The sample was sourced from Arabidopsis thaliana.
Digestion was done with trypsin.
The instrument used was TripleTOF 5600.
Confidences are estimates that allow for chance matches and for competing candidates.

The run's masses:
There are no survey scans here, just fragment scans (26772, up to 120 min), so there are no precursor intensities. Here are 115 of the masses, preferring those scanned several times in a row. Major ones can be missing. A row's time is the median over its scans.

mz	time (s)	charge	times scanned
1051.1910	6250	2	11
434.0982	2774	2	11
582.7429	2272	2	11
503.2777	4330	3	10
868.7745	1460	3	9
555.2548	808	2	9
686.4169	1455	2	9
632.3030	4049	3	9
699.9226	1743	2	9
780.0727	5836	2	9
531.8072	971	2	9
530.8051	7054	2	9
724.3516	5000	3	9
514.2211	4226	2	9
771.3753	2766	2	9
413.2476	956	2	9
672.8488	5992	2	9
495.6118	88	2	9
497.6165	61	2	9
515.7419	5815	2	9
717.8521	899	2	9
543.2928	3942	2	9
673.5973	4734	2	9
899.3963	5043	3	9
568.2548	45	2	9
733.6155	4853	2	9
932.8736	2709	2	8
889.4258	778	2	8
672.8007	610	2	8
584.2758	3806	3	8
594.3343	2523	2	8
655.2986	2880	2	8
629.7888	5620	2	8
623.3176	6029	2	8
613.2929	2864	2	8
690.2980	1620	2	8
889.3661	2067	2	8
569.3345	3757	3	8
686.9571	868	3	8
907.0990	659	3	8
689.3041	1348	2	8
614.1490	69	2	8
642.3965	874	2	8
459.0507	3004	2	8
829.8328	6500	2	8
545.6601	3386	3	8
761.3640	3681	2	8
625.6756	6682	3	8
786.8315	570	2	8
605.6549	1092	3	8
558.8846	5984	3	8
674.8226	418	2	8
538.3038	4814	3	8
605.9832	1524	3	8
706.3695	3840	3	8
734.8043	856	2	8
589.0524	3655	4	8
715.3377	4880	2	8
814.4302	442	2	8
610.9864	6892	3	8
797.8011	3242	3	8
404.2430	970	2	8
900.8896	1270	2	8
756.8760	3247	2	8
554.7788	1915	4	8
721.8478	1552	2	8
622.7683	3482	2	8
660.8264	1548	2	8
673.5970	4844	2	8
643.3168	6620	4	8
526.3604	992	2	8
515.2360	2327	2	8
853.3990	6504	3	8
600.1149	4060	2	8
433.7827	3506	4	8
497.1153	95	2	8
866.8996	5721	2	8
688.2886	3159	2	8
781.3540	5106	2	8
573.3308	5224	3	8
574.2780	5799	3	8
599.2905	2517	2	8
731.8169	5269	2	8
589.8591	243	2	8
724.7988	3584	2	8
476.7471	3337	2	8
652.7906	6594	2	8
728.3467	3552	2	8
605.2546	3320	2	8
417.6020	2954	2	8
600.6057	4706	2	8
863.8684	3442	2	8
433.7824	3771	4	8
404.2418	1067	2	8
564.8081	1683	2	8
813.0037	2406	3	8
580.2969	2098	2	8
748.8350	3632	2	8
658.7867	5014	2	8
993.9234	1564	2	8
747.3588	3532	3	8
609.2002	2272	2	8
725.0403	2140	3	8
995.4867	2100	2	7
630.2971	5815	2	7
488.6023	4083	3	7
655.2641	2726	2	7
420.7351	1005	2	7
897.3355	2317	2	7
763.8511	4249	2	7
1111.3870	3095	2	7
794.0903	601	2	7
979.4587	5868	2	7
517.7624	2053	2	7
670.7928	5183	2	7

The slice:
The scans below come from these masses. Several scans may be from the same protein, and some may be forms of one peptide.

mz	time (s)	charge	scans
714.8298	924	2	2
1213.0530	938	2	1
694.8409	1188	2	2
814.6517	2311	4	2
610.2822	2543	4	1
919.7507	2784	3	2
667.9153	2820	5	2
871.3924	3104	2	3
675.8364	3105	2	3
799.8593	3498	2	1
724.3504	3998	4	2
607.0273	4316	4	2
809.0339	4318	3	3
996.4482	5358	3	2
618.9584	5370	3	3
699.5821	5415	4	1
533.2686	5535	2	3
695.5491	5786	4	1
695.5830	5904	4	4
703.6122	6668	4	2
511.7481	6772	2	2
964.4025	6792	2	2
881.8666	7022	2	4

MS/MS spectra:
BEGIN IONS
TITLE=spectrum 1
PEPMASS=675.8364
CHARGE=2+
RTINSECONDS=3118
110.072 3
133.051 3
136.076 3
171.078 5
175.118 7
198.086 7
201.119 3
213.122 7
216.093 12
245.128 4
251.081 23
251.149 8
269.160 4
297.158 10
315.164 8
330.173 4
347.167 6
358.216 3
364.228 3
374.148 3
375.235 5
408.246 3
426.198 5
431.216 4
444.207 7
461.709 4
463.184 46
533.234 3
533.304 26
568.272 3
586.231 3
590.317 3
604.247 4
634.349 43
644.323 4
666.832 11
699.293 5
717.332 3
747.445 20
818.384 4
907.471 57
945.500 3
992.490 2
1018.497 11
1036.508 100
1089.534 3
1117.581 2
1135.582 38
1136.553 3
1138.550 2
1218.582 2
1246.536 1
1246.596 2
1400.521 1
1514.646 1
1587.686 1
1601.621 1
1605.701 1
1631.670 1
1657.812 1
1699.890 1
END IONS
Candidate: NTVEC(+57.02)ITGTISR
Match confidence: 99%
Source protein: Ketol-acid reductoisomerase, chloroplastic (At3g58610, Q05758)
Fragment assignments:
y1: 175.118
b2-H2O: 198.086
y2-NH3: 245.128
b3-H2O: 297.158
b3: 315.164
y3: 375.235
b4-H2O: 426.198
b4: 444.207
y5: 533.304
b5-H2O: 586.231
b5: 604.247
y6: 634.349
parent-H2O^2: 666.832
b6: 717.332
y7: 747.445
b7: 818.384
y8: 907.471
y9-H2O: 1018.497
y9: 1036.508
b10: 1089.534
y10-H2O: 1117.581
y10: 1135.582

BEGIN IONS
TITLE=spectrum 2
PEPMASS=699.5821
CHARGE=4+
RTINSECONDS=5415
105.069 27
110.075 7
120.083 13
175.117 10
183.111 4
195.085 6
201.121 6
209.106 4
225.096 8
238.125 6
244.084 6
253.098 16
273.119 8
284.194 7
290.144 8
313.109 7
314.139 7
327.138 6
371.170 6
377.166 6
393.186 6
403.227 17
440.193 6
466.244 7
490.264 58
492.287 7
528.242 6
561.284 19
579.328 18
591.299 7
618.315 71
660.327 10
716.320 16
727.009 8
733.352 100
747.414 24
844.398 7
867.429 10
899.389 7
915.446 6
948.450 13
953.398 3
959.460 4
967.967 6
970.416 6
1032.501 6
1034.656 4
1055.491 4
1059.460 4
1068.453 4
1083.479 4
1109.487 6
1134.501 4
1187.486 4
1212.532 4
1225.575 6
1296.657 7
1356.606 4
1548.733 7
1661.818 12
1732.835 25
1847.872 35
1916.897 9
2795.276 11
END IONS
Candidate: IGIAHSPAW(+15.99)FEAHDLADSQDGASIDR
Match confidence: 65%
Not ruled out: IGIAHSPAWFEAH(+15.99)DLADSQDGASIDR (confidence 5%); something unlisted (confidence 30%)
Source protein: Beta-glucosidase 23 (BGLU23, Q9SR37), if the peptide is right
Fragment assignments (top candidate):
immonium F: 120.083
y1: 175.117
HS internal: 225.096
y2-NH3: 273.119
b3: 284.194
y2: 290.144
PAW(+15.99) internal: 371.170
AHSP internal: 393.186
y3: 403.227
b9-H2O^2: 466.244
y4: 490.264
b5: 492.287
b6: 579.328
y6: 618.315
y7-NH3: 716.320
y7: 733.352
b8: 747.414
b17-H2O^2: 915.446
y9: 948.450
b18^2: 967.967
b21-NH3^2: 1109.487
y11: 1134.501
y22-NH3^2: 1212.532
b12: 1296.657
b14: 1548.733
b15: 1661.818
b16: 1732.835
b17: 1847.872
b18-H2O: 1916.897

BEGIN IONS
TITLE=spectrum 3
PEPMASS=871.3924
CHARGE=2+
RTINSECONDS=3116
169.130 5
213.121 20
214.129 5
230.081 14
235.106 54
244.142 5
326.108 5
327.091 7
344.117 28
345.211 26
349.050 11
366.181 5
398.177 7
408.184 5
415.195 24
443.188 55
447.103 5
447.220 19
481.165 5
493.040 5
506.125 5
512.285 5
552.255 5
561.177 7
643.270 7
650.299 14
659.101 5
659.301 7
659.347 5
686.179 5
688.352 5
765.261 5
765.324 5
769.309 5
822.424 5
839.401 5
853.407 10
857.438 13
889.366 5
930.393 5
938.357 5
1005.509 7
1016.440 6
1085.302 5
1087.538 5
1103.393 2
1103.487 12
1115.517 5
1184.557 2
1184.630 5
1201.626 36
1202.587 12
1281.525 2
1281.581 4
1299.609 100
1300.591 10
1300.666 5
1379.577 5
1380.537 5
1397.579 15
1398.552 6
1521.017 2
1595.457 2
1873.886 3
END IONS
Candidate: DNNVPVSYS(+79.97)GNGIPTK
Match confidence: 75%
Not ruled out: DNNVPVSY(+79.97)SGNGIPTK (confidence 5%); something unlisted (confidence 20%)
Source protein: Uncharacterized TPR repeat-containing protein At2g32450 (At2g32450, Q8S8L9), if the peptide is right
Fragment assignments (top candidate):
b2: 230.081
b3-H2O: 326.108
b3-NH3: 327.091
b3: 344.117
y3: 345.211
a4: 415.195
b4: 443.188
y12^2: 650.299
y10-H3PO4: 1005.509
y9: 1016.440
y10: 1103.487
y11-H2O: 1184.557
y12-H3PO4: 1201.626
y12-H2O: 1281.581
y12: 1299.609
y13-H3PO4: 1300.666
b13-H2O: 1379.577
b13-NH3: 1380.537
b13: 1397.579

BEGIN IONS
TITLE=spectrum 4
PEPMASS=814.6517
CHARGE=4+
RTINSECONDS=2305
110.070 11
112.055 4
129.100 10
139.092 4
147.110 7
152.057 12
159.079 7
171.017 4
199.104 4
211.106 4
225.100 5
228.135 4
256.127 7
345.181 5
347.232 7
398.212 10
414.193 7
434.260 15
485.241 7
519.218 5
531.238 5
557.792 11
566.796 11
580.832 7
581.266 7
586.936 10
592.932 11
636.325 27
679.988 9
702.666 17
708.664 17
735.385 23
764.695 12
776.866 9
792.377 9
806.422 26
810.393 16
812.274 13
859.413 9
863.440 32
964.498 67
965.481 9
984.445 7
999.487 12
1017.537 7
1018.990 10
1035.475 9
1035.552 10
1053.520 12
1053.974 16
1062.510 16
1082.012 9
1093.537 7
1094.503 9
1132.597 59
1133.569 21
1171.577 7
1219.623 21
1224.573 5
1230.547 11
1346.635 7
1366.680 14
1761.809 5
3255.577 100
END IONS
Candidate: KTDGSTTPAYAHGQHHSIFSPATGAVSDSSLK
Match confidence: 99%
Source protein: Phosphoenolpyruvate carboxykinase (ATP) 1 (PCK1, Q9T074)
Fragment assignments:
immonium H: 110.070
y1: 147.110
HS internal: 225.100
GAV internal: 228.135
SPA internal: 256.127
b3: 345.181
y3: 347.232
y4: 434.260
y12-H2O^2: 557.792
y12^2: 566.796
b17^3: 592.932
y6: 636.325
b20^3: 708.664
y7: 735.385
b22^3: 764.695
b15^2: 776.866
y8: 806.422
parent-NH3^4: 810.393
b9: 859.413
y9: 863.440
y10: 964.498
y11-H2O: 1017.537
b19^2: 1018.990
y11: 1035.552
b20-NH3^2: 1053.974
b20^2: 1062.510
y21^2: 1082.012
b11: 1093.537
y12: 1132.597
y13: 1219.623
y14: 1366.680
parent: 3255.577

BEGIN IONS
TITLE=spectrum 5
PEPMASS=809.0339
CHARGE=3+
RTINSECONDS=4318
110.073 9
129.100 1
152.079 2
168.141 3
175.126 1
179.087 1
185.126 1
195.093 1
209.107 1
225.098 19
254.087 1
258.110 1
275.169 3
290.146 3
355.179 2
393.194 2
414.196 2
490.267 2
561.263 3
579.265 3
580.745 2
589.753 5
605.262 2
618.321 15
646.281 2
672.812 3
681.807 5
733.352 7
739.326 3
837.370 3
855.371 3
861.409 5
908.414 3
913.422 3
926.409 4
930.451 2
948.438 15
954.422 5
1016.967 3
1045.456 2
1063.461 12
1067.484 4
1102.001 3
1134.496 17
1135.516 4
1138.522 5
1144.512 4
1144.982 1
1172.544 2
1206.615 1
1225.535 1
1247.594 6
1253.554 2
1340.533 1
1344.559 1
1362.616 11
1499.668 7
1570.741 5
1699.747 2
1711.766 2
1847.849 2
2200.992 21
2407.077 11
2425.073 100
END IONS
Candidate: HSPAWFEAHDLADSQDGASIDR
Match confidence: 99%
Source protein: Beta-glucosidase 23 (BGLU23, Q9SR37)
Fragment assignments:
immonium H: 110.073
b2: 225.098
y2: 290.146
PAW internal: 355.179
b4: 393.194
y4: 490.267
b5-H2O: 561.263
b5: 579.265
b10-H2O^2: 580.745
b10^2: 589.753
y6: 618.321
b12-H2O^2: 672.812
b12^2: 681.807
y7: 733.352
b13^2: 739.326
b7-H2O: 837.370
b7: 855.371
y8: 861.409
b8-H2O: 908.414
b8: 926.409
y9: 948.438
y18^2: 1016.967
b9-H2O: 1045.456
b9: 1063.461
y11: 1134.496
y21-H2O^2: 1135.516
y21^2: 1144.512
y12: 1247.594
b12: 1362.616
y14: 1499.668
y16: 1699.747
y20: 2200.992
parent: 2425.073

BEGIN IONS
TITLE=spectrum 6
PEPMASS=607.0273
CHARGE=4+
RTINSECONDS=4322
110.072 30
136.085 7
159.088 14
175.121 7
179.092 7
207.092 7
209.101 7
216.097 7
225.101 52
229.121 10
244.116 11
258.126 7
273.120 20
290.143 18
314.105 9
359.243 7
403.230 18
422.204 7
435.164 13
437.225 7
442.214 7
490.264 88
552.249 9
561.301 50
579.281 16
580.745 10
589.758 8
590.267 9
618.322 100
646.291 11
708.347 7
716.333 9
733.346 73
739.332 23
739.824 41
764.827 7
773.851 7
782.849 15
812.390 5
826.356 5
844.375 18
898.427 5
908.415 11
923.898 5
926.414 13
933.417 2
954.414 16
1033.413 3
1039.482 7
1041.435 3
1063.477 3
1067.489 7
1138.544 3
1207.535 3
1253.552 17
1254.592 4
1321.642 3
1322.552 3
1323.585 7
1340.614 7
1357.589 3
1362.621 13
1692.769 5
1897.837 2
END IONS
Same neutral mass as scan 5, in a different charge state and at about the same time. Shared peaks include scan 5's b9, b10^2, b12, b13^2, y2, y4, y6 and y7.
Candidate: HSPAWFEAHDLADSQDGASIDR
Match confidence: 99%
Source protein: Beta-glucosidase 23 (BGLU23, Q9SR37)
Fragment assignments:
immonium H: 110.072
y1: 175.121
b2-H2O: 207.092
SQ internal: 216.097
b2: 225.101
DL internal: 229.121
AW internal: 258.126
y2-NH3: 273.120
y2: 290.143
y3: 403.230
y8-H2O^2: 422.204
y4: 490.264
y5: 561.301
b10-H2O^2: 580.745
b10^2: 589.758
y6: 618.322
b11^2: 646.291
y7-NH3: 716.333
y7: 733.346
b13^2: 739.332
b14-H2O^2: 773.851
b14^2: 782.849
y8-NH3: 844.375
a8: 898.427
b8-H2O: 908.415
y17^2: 923.898
b8: 926.414
b9: 1063.477
b12: 1362.621
b15: 1692.769

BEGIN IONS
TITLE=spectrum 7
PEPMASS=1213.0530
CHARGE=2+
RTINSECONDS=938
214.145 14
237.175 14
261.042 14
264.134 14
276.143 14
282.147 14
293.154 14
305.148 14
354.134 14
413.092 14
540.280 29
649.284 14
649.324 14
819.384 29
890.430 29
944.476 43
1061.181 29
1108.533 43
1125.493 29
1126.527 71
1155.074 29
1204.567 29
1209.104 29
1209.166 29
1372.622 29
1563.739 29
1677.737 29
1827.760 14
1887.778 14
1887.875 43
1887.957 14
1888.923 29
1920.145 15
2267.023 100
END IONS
Candidate: S(+79.97)APTTPINQNAAAAFAAVSEEER
Match confidence: 60%
Not ruled out: SAPTT(+79.97)PINQNAAAAFAAVSEEER (confidence 25%); SAPT(+79.97)TPINQNAAAAFAAVSEEER (confidence 5%)
Source protein: Phosphoenolpyruvate carboxykinase (ATP) 1 (PCK1, Q9T074)
Fragment assignments (top candidate):
y5: 649.284
y7: 819.384
y8: 890.430
y18^2: 944.476
y10: 1108.533
parent-NH3^2: 1204.567
y15: 1563.739
b17: 1677.737
y18: 1887.957

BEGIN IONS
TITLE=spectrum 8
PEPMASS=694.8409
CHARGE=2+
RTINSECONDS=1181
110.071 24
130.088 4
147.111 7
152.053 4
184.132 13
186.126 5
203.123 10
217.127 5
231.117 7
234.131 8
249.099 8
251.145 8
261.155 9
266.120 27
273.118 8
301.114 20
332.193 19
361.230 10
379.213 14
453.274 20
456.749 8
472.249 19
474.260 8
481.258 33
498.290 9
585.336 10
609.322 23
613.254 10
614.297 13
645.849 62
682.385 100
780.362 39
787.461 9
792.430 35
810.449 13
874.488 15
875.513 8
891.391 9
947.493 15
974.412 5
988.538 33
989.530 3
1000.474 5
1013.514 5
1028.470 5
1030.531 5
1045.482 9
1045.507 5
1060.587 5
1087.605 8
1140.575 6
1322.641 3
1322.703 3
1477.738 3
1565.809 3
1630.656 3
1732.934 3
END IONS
Candidate: VMIHQPLGT(+79.97)AGGK
Match confidence: 99%
Source protein: Protein-lysine N-methyltransferase AT9943_LOCUS4789 (AT9943_LOCUS4789, A0A7G2E4J1)
Fragment assignments:
immonium H: 110.071
y1-NH3: 130.088
y1: 147.111
a2: 203.123
b2: 231.117
y3: 261.155
y4: 332.193
y6-H3PO4: 472.249
y10-H3PO4^2: 474.260
b4: 481.258
y7-H3PO4: 585.336
b5: 609.322
parent-H3PO4^2: 645.849
y8-H3PO4: 682.385
y8: 780.362
y9-H3PO4: 810.449
y9-NH3: 891.391
y10-H3PO4: 947.493
y10-NH3: 1028.470
y10: 1045.482
y11-H3PO4: 1060.587

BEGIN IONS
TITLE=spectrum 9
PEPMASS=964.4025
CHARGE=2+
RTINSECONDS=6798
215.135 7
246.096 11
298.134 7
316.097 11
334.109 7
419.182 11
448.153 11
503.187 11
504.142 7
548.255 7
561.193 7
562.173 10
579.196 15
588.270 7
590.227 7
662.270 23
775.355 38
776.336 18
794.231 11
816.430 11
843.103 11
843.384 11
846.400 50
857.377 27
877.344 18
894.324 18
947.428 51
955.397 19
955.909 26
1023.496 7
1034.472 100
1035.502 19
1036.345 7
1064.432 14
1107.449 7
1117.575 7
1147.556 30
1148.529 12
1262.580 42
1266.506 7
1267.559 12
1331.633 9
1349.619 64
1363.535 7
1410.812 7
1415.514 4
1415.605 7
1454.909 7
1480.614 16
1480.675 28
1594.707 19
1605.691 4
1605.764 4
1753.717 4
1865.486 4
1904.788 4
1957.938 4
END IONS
Candidate: DSMNMSDLSTALNEEDR
Match confidence: 99%
Source protein: Nucleosome assembly protein 1;2 (NAP1;2, Q9ZUP3)
Fragment assignments:
b3-H2O: 316.097
b3: 334.109
y3: 419.182
b4: 448.153
b5-NH3: 562.173
b5: 579.196
y5: 662.270
y6: 775.355
y7: 846.400
b8: 894.324
y8: 947.428
parent-H2O^2: 955.397
parent-NH3^2: 955.909
y9: 1034.472
y10: 1147.556
y11: 1262.580
y12-H2O: 1331.633
y12: 1349.619
b13-NH3: 1363.535
y13: 1480.675
y14: 1594.707
b16: 1753.717

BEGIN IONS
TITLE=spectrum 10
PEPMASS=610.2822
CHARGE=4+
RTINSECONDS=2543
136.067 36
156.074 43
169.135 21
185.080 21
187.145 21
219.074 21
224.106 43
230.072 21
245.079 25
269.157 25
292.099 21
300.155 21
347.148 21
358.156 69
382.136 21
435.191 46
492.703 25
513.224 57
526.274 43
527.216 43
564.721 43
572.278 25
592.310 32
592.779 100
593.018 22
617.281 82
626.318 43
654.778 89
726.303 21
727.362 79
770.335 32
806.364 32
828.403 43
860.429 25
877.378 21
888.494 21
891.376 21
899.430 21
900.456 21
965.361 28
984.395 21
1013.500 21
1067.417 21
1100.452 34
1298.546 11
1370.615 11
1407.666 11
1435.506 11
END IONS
Candidate: RGSGVC(+57.02)HDDSGPTVNATTIDELH
Match confidence: 99%
Source protein: Phosphoenolpyruvate carboxykinase (ATP) 1 (PCK1, Q9T074)
Fragment assignments:
y1: 156.074
DE internal: 245.079
y2: 269.157
b8^2: 435.191
b9^2: 492.703
y4: 513.224
b10-H2O^2: 527.216
b11^2: 564.721
b6: 617.281
y5: 626.318
b13-H2O^2: 654.778
y6: 727.362
b15^2: 770.335
y7: 828.403
y8: 899.430
b9: 984.395
y9: 1013.500

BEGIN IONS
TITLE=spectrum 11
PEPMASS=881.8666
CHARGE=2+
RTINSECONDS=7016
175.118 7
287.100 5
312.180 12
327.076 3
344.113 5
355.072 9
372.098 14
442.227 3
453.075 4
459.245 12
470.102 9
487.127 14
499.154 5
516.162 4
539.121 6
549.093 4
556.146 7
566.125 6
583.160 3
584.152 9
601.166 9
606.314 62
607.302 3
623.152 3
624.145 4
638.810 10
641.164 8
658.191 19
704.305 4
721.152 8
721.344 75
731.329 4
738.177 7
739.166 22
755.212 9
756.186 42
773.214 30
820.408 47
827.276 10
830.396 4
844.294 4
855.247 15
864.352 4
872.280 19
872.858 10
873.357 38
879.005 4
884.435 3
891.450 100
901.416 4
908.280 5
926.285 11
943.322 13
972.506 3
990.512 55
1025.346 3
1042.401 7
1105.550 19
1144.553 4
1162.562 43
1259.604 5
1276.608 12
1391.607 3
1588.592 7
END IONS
Candidate: C(+57.02)NN(-17.03)DNGDVAVDFFHR
Match confidence: 35%
Not ruled out: C(+57.02)N(-17.03)NDNGDVAVDFFHR (confidence 35%); something unlisted (confidence 30%)
Source protein: Beta-glucosidase 23 (BGLU23, Q9SR37), if the peptide is right
Fragment assignments (top candidate):
y1: 175.118
DNG internal: 287.100
y2: 312.180
b3-NH3: 355.072
b3: 372.098
y3-NH3: 442.227
y3: 459.245
b4-NH3: 470.102
b4: 487.127
b5-H2O: 583.160
b5-NH3: 584.152
b5: 601.166
y4: 606.314
y11^2: 638.810
b6-NH3: 641.164
b6: 658.191
y5-NH3: 704.305
y5: 721.344
b7-H2O: 755.212
b7-NH3: 756.186
b7: 773.214
y6: 820.408
a8: 844.294
b8-NH3: 855.247
b8: 872.280
parent-H2O^2: 872.858
parent-NH3^2: 873.357
y7: 891.450
b9-NH3: 926.285
b9: 943.322
y8-H2O: 972.506
y8: 990.512
b10-NH3: 1025.346
b10: 1042.401
y9: 1105.550
y10-H2O: 1144.553
y10: 1162.562
y11-NH3: 1259.604
y11: 1276.608
y12: 1391.607
b14: 1588.592

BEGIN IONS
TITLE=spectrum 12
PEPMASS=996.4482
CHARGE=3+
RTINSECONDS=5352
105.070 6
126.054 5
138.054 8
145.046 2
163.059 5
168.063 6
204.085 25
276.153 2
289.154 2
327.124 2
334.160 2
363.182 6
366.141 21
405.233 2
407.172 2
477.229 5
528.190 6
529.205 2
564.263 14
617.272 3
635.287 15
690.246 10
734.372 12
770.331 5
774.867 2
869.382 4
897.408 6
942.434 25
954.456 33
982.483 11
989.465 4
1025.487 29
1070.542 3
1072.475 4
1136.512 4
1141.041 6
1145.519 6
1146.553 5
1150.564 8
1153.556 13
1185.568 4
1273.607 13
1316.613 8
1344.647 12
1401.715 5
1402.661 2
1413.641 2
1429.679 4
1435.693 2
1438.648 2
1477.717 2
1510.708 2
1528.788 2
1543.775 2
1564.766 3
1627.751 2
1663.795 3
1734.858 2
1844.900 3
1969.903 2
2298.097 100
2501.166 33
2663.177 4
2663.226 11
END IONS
Candidate: HN(+892.32)VTDVLYQAGYVASNSEK
Match confidence: 90%
Source protein: Ribonuclease 2 (RNS2, P42814)
Fragment assignments:
oxonium HexNAc fragment: 138.054
oxonium HexNAc-2H2O: 168.063
oxonium HexNAc: 204.085
y2: 276.153
y3: 363.182
oxonium HexHexNAc: 366.141
y4: 477.229
oxonium Hex2HexNAc: 528.190
y5: 564.263
y7: 734.372
Y4^3: 942.434
y9: 954.456
y10: 1025.487
b9: 1070.542
y11-NH3: 1136.512
y11: 1153.556
y12: 1316.613
b12-NH3: 1344.647
y13: 1429.679
y14: 1528.788
Y1: 2298.097
Y2: 2501.166
Y3: 2663.226

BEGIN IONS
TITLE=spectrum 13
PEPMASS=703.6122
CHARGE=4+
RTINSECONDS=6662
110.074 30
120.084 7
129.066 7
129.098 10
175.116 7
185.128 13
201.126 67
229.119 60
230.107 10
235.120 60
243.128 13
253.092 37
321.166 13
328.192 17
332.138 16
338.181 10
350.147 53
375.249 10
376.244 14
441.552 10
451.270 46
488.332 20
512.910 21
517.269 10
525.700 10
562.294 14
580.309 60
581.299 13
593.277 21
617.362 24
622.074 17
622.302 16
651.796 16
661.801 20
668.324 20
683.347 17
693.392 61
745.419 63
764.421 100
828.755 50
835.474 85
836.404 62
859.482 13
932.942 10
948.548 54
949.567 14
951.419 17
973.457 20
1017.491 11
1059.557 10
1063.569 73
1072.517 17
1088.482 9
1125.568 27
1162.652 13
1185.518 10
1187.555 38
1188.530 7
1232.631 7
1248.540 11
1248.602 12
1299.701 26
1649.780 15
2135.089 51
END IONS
Candidate: DIVPHDPNGQARPDHVDLAALEIYR
Match confidence: 99%
Source protein: Alpha-dioxygenase 1 (DOX1, Q9SGH6)
Fragment assignments:
immonium H: 110.074
y1: 175.116
LA internal: 185.128
a2: 201.126
b2: 229.119
PH internal: 235.120
HD internal: 253.092
b3: 328.192
y2: 338.181
PHD internal: 350.147
y3: 451.270
b5: 562.294
y4: 580.309
b19^3: 683.347
y5: 693.392
y6: 764.421
y22^3: 828.755
y7: 835.474
y8: 948.548
y19-NH3^2: 1059.557
y9: 1063.569
y20^2: 1125.568
y10: 1162.652
y11: 1299.701
b15: 1649.780
y19: 2135.089

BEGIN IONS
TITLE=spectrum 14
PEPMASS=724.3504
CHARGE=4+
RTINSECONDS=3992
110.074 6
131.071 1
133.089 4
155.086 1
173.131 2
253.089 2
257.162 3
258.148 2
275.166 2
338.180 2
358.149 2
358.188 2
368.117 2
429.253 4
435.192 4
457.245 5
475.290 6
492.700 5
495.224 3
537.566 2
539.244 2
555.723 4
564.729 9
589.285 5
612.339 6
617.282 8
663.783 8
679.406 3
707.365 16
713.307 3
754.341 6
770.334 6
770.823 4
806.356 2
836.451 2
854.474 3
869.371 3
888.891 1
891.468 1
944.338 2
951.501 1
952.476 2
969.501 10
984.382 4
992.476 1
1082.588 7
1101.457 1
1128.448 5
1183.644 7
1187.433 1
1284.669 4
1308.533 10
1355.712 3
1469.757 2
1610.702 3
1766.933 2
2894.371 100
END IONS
Relative to scan 10, the neutral mass is about 456.27 Da heavier. Recurring here: scan 10's b6, b8^2, b9, b9^2, b11^2 and b15^2. Shifted by that mass: scan 10's y1 to 612.339 (y5 here), y4 to 969.501 (y8 here), y5 to 1082.588 (y9 here), y6 to 1183.644 (y10 here), y7 to 1284.669 (y11 here).
Candidate: RGSGVC(+57.02)HDDSGPTVNATTIDELHSLQK
Match confidence: 99%
Source protein: Phosphoenolpyruvate carboxykinase (ATP) 1 (PCK1, Q9T074)
Fragment assignments:
y2-H2O: 257.162
y2-NH3: 258.148
y2: 275.166
LHS internal: 338.180
b4: 358.188
HDD internal: 368.117
b8^2: 435.192
b5: 457.245
y4: 475.290
b9^2: 492.700
b16^3: 537.566
b11-H2O^2: 555.723
b11^2: 564.729
a6: 589.285
y5: 612.339
b6: 617.282
b13^2: 663.783
b14^2: 713.307
b7: 754.341
b15^2: 770.334
y7-H2O: 836.451
y7: 854.474
b8: 869.371
y8-H2O: 951.501
y8-NH3: 952.476
y8: 969.501
b9: 984.382
y9: 1082.588
b11: 1128.448
y10: 1183.644
y11: 1284.669
b13-H2O: 1308.533
y12: 1355.712
y13: 1469.757
b16: 1610.702
y16: 1766.933
parent: 2894.371

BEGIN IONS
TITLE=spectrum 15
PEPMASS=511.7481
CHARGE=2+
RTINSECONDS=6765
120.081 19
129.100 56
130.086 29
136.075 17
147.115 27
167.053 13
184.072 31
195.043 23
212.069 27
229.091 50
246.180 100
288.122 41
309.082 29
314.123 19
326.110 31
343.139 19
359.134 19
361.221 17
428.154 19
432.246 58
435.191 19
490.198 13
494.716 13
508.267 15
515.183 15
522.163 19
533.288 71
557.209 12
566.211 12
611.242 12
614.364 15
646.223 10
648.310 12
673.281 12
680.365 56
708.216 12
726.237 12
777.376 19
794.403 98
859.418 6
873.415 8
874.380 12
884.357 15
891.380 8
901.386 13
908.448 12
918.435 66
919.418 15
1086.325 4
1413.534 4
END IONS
Candidate: NNNFTADVK
Match confidence: 99%
Source protein: Mitochondrial outer membrane protein porin 3 (VDAC3, Q9SMX3)
Fragment assignments:
immonium F: 120.081
y1-NH3: 130.086
y1: 147.115
b2-NH3: 212.069
b2: 229.091
y2: 246.180
b3-NH3: 326.110
b3: 343.139
y4: 432.246
FTAD internal: 435.191
b4: 490.198
y5: 533.288
y6: 680.365
y7-NH3: 777.376
y7: 794.403
y8: 908.448

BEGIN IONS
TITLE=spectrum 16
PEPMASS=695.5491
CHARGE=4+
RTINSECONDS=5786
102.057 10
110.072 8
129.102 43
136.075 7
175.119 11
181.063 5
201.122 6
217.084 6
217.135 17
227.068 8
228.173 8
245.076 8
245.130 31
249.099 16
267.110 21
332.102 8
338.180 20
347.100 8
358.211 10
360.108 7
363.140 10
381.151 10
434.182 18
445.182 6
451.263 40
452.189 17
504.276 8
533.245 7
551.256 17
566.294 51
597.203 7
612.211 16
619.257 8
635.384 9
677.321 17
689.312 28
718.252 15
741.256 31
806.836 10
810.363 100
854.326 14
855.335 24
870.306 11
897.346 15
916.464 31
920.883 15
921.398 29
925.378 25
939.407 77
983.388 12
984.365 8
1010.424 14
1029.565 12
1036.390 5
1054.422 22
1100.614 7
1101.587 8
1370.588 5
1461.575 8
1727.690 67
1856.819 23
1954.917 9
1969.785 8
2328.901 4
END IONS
Candidate: EHNAVC(+57.02)DALKDEDDDLEDEDLYR
Match confidence: 99%
Source protein: Alpha-dioxygenase 1 (DOX1, Q9SGH6)
Fragment assignments:
a1: 102.057
immonium H: 110.072
immonium Y: 136.075
y1: 175.119
DE-CO internal: 217.084
DE-H2O internal: 227.068
DE internal: 245.076
b2-H2O: 249.099
b2: 267.110
y2: 338.180
C(+57.02)DA internal: 347.100
b3-H2O: 363.140
b3: 381.151
b4-H2O: 434.182
y3: 451.263
b4: 452.189
b5-H2O: 533.245
b5: 551.256
y4: 566.294
y5-H2O: 677.321
b14^2: 806.836
y6: 810.363
b15-H2O^2: 855.335
b8: 897.346
b16^2: 920.883
y7-H2O: 921.398
y7: 939.407
b9: 1010.424
b15: 1727.690
b17: 1969.785
b20: 2328.901

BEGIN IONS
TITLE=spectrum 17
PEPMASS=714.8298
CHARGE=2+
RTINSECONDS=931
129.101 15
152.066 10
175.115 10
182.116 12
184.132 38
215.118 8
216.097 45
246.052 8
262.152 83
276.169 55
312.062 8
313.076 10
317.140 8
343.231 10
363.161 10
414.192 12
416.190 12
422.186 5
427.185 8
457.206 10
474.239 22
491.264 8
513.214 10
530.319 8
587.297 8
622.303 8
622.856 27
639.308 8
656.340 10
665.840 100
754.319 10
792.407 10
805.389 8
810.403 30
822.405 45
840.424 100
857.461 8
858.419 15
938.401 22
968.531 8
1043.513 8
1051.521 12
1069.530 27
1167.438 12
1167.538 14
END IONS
Candidate: SQFKPSS(+79.97)LPDSR
Match confidence: 90%
Not ruled out: SQFKPS(+79.97)SLPDSR (confidence 5%)
Source protein: Serine/threonine-protein kinase ATG1b (ATG1B, F4JBP3)
Fragment assignments (top candidate):
y1: 175.115
b2: 216.097
y2: 262.152
FK internal: 276.169
b3: 363.161
y4-NH3: 457.206
y4: 474.239
b4: 491.264
y6-H3PO4: 656.340
parent-H3PO4^2: 665.840
y6: 754.319
y8-H3PO4: 840.424
b8-H3PO4: 857.461
y8: 938.401
y9-H3PO4: 968.531
b10-H3PO4: 1069.530

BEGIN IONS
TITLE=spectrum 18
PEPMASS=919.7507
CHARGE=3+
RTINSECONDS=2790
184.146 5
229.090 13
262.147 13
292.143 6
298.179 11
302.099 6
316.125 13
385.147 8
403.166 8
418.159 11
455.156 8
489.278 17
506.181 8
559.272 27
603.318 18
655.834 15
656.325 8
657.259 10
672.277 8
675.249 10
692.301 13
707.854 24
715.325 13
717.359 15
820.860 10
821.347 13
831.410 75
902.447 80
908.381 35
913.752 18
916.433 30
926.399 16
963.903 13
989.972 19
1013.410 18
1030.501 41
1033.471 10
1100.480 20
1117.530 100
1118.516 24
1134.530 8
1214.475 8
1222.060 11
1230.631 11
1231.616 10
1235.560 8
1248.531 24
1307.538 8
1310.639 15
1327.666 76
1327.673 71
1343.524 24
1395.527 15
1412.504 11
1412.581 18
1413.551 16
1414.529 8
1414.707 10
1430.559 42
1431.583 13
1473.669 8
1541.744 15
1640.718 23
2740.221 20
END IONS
Candidate: NNSSSTTSFSSNESPISQANNNNLSR
Match confidence: 99%
Source protein: Scarecrow-like protein 5 (SCL5, Q8H125)
Fragment assignments:
b2: 229.090
y2: 262.147
b3: 316.125
b4-H2O: 385.147
SSNE internal: 418.159
y4: 489.278
y10^2: 559.272
y5: 603.318
y12-NH3^2: 655.834
b7-NH3: 675.249
y13^2: 707.854
y6: 717.359
y7: 831.410
y8: 902.447
b9-H2O: 908.381
parent-H2O^3: 913.752
y17^2: 916.433
b9: 926.399
y18^2: 989.972
b10: 1013.410
y9: 1030.501
y19^2: 1033.471
y10: 1117.530
y21^2: 1134.530
b12: 1214.475
y11: 1230.631
y12-NH3: 1310.639
y12: 1327.673
b13: 1343.524
b14-H2O: 1412.581
b14-NH3: 1413.551
y13: 1414.707
b14: 1430.559
b16: 1640.718

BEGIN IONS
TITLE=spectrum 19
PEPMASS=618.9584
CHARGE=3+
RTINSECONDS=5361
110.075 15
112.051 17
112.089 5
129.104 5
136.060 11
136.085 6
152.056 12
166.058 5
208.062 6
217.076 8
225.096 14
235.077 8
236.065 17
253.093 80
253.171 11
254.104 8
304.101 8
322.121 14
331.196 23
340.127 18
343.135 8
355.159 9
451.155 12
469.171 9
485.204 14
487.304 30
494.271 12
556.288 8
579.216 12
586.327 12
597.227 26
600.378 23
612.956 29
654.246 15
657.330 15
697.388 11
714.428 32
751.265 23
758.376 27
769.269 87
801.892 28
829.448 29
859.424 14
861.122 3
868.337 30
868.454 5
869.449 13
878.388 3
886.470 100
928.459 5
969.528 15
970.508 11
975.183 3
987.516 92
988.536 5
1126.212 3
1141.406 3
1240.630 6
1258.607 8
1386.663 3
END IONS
Candidate: DHSEQGDVTGDNIRPSK
Match confidence: 99%
Source protein: Uncharacterized protein At3g17160 (At3g17160, Q84W99)
Fragment assignments:
y1-H2O: 129.104
a2: 225.096
b2: 253.093
b3-H2O: 322.121
y3: 331.196
b3: 340.127
b4-H2O: 451.155
b4: 469.171
b9^2: 485.204
y4: 487.304
y9^2: 494.271
b5-H2O: 579.216
b5: 597.227
y5: 600.378
parent-H2O^3: 612.956
b6: 654.246
y6-NH3: 697.388
y6: 714.428
b7-H2O: 751.265
y14^2: 758.376
b7: 769.269
y15^2: 801.892
y7: 829.448
b8: 868.337
y8-H2O: 868.454
y8-NH3: 869.449
y8: 886.470
y9-H2O: 969.528
y9-NH3: 970.508
y9: 987.516
y12-H2O: 1240.630

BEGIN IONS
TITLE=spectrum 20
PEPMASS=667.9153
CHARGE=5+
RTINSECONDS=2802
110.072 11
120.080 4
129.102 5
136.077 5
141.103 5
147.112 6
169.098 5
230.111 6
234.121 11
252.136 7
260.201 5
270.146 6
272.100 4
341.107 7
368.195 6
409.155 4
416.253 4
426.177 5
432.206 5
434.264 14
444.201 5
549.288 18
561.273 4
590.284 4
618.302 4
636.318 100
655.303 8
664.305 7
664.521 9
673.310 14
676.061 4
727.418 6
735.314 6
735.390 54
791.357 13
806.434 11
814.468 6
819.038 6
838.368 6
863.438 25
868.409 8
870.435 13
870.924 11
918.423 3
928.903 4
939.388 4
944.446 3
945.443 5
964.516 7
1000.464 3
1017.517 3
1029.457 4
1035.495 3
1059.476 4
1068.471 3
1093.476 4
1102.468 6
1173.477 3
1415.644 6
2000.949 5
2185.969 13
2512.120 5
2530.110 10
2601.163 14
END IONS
Relative to scan 4, this peptide measures about 79.96 Da heavier. Recurring here: scan 4's y1, y4, y6, y7, y8 and y9. Shifted by that mass, divided by the ion's charge: that scan's b9 to 939.388, b11 to 1173.477, b20^2 to 1102.468, b20^3 to 735.314, b22^3 to 791.357.
Candidate: KTDGSTT(+79.97)PAYAHGQHHSIFSPATGAVSDSSLK
Match confidence: 60%
Not ruled out: KTDGSTTPAYAHGQHHSIFS(+79.97)PATGAVSDSSLK (confidence 20%); something unlisted (confidence 20%)
Source protein: Phosphoenolpyruvate carboxykinase (ATP) 1 (PCK1, Q9T074), if the peptide is right
Fragment assignments (top candidate):
immonium H: 110.072
immonium F: 120.080
y1-H2O: 129.102
immonium Y: 136.077
PA-CO internal: 141.103
y1: 147.112
PA internal: 169.098
PAT-H2O internal: 252.136
y2: 260.201
PAT internal: 270.146
y7^2: 368.195
y4-H2O: 416.253
y4: 434.264
y5: 549.288
b6: 590.284
y6-H2O: 618.302
y6: 636.318
parent-H2O^5: 664.305
b7-H3PO4: 673.310
b20^3: 735.314
y7: 735.390
b22^3: 791.357
y8: 806.434
y9: 863.438
b17^2: 928.903
b9: 939.388
y11-H2O: 1017.517
b20-H2O^2: 1093.476
b20^2: 1102.468
b11: 1173.477
y27-NH3^2: 1415.644
b20-H2O: 2185.969
b24-H2O: 2512.120
b24: 2530.110
b25: 2601.163

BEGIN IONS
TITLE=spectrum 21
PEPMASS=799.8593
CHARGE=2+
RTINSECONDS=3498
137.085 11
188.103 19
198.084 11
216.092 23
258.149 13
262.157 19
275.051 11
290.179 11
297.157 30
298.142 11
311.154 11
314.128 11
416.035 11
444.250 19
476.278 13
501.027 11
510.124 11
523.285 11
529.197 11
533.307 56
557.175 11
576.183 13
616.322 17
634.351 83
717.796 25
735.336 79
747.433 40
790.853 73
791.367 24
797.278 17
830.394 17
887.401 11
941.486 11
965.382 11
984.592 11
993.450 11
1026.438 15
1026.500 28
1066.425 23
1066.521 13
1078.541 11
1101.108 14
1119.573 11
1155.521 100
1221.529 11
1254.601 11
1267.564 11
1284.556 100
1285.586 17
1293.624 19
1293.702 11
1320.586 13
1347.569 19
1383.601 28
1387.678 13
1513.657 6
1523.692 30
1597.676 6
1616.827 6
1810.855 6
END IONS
Compared with scan 1, this peptide measures about 248.05 Da heavier. The peaks in common include scan 1's y5, y6 and y7. Moved by the same mass: that scan's b6 to 965.382, b7 to 1066.425, y8 to 1155.521, y9 to 1284.556, y10 to 1383.601.
Candidate: NTVEC(+305.07)ITGTISR
Match confidence: 90%
Source protein: Ketol-acid reductoisomerase, chloroplastic (At3g58610, Q05758)
Fragment assignments:
a2: 188.103
b2-H2O: 198.084
b3-H2O: 297.157
b3-NH3: 298.142
y4: 476.278
y5: 533.307
y6: 634.351
y7: 747.433
parent-H2O^2: 790.853
b6: 965.382
b7: 1066.425
y8: 1155.521
y9: 1284.556
y10: 1383.601

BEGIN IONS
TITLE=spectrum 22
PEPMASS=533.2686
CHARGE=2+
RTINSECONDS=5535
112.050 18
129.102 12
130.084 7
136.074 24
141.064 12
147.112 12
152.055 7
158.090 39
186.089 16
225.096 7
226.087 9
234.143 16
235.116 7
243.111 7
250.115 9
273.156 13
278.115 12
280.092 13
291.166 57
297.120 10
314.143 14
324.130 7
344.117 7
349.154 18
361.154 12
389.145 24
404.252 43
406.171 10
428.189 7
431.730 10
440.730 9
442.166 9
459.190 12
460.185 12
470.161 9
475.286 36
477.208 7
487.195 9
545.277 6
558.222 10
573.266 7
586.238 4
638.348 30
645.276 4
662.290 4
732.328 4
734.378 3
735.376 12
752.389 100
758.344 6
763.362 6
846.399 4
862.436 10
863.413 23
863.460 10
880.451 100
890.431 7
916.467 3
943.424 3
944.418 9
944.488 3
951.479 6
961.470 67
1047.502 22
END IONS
Candidate: NAQNYAIGSK
Match confidence: 99%
Source protein: Beta-glucosidase 23 (BGLU23, Q9SR37)
Fragment assignments:
y1-H2O: 129.102
y1-NH3: 130.084
immonium Y: 136.074
y1: 147.112
a2: 158.090
b2: 186.089
y2: 234.143
y3-H2O: 273.156
NY internal: 278.115
y3: 291.166
b3-NH3: 297.120
b3: 314.143
y4: 404.252
QNY internal: 406.171
b4: 428.189
y8-H2O^2: 431.730
y8^2: 440.730
y5: 475.286
AQNY internal: 477.208
y6: 638.348
b6: 662.290
y7-H2O: 734.378
y7-NH3: 735.376
y7: 752.389
b7-NH3: 758.344
y8-H2O: 862.436
y8-NH3: 863.413
y8: 880.451
y9: 951.479

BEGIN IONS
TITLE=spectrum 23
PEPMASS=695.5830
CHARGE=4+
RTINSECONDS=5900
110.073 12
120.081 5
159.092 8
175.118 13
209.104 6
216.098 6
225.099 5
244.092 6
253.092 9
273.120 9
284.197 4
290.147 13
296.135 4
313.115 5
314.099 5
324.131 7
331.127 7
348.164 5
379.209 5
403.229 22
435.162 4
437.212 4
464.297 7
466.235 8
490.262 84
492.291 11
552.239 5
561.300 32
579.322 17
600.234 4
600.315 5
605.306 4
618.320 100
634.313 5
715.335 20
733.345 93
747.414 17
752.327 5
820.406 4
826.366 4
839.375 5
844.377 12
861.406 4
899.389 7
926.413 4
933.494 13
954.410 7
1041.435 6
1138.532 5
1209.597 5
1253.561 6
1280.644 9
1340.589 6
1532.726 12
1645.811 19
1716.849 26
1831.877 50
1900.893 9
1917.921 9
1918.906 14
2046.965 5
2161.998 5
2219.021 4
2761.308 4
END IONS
Relative to scan 6, the neutral mass is about 354.22 Da heavier. Recurring here: scan 6's y1, y2, y3, y4, y5, y6 and y7. Moved by the same mass: that scan's b2 to 579.322 (b6 here), b8 to 1280.644 (b12 here), b12 to 1716.849 (b16 here), b15 to 2046.965 (b19 here).
Candidate: IGIAHSPAWFEAHDLADSQDGASIDR
Match confidence: 99%
Source protein: Beta-glucosidase 23 (BGLU23, Q9SR37)
Fragment assignments:
immonium H: 110.073
immonium F: 120.081
immonium W: 159.092
y1: 175.118
AH internal: 209.104
SQ internal: 216.098
HS internal: 225.099
QD internal: 244.092
HD internal: 253.092
y2-NH3: 273.120
b3: 284.197
y2: 290.147
AHS internal: 296.135
DSQ-H2O internal: 313.115
AHD internal: 324.131
DSQ internal: 331.127
GIAH internal: 379.209
y3: 403.229
AHDL internal: 437.212
a5: 464.297
y4: 490.262
b5: 492.291
y5: 561.300
b6: 579.322
y6-H2O: 600.315
b11^2: 605.306
y6: 618.320
y7-H2O: 715.335
y7: 733.345
b8: 747.414
y8-NH3: 844.377
y8: 861.406
b9: 933.494
b11: 1209.597
b12: 1280.644
b14: 1532.726
b15: 1645.811
b16: 1716.849
b17: 1831.877
b18-H2O: 1900.893
b18: 1918.906
b19: 2046.965
b20: 2161.998
b21: 2219.021

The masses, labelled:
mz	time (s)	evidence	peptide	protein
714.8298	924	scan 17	SQFKPSS(+79.97)LPDSR (site uncertain)	ATG1B
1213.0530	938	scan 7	S(+79.97)APTTPINQNAAAAFAAVSEEER (site uncertain)	PCK1
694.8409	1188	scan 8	VMIHQPLGT(+79.97)AGGK	Protein-lysine N-methyltransferase AT9943_LOCUS4789 (A0A7G2E4J1)
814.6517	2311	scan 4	KTDGSTTPAYAHGQHHSIFSPATGAVSDSSLK	PCK1
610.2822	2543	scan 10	RGSGVC(+57.02)HDDSGPTVNATTIDELH	PCK1
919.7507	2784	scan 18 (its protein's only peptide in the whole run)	NNSSSTTSFSSNESPISQANNNNLSR	SCL5 (rests on one peptide)
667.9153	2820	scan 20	KTDGSTT(+79.97)PAYAHGQHHSIFSPATGAVSDSSLK (uncertain)	PCK1, if the peptide is right
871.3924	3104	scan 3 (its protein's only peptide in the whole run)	DNNVPVSYS(+79.97)GNGIPTK (uncertain)	At2g32450, if the peptide is right (rests on one peptide)
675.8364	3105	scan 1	NTVEC(+57.02)ITGTISR	At3g58610
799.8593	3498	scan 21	NTVEC(+305.07)ITGTISR	At3g58610
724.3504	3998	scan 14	RGSGVC(+57.02)HDDSGPTVNATTIDELHSLQK	PCK1
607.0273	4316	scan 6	HSPAWFEAHDLADSQDGASIDR	BGLU23
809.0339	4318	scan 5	HSPAWFEAHDLADSQDGASIDR	BGLU23
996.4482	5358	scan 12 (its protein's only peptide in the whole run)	HN(+892.32)VTDVLYQAGYVASNSEK	RNS2 (rests on one peptide)
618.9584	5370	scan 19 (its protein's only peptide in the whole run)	DHSEQGDVTGDNIRPSK	Uncharacterized protein At3g17160 (Q84W99) (rests on one peptide)
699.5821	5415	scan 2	IGIAHSPAW(+15.99)FEAHDLADSQDGASIDR (uncertain)	BGLU23, if the peptide is right
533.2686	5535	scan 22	NAQNYAIGSK	BGLU23
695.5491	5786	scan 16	EHNAVC(+57.02)DALKDEDDDLEDEDLYR	DOX1
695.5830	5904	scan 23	IGIAHSPAWFEAHDLADSQDGASIDR	BGLU23
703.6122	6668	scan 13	DIVPHDPNGQARPDHVDLAALEIYR	DOX1
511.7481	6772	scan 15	NNNFTADVK	VDAC3
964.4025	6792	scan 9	DSMNMSDLSTALNEEDR	NAP1;2
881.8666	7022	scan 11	C(+57.02)NN(-17.03)DNGDVAVDFFHR (only a guess)	BGLU23, if the peptide is right

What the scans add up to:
- Scans 4, 7, 10 and 14: 4 peptides of Phosphoenolpyruvate carboxykinase (ATP) 1 (PCK1, Q9T074). These scans cover residues 33-59, 62-84 and 116-147 of its 671 residues. Scan 20 may belong here too.
- Scans 5, 6, 22 and 23: 3 peptides of Beta-glucosidase 23 (BGLU23, Q9SR37). These scans cover residues 268-293 and 376-385 of its 524 residues. Scans 2 and 11 may belong here too.
- Scans 13 and 16: 2 peptides of Alpha-dioxygenase 1 (DOX1, Q9SGH6). These scans cover residues 282-304 and 462-486 of its 639 residues.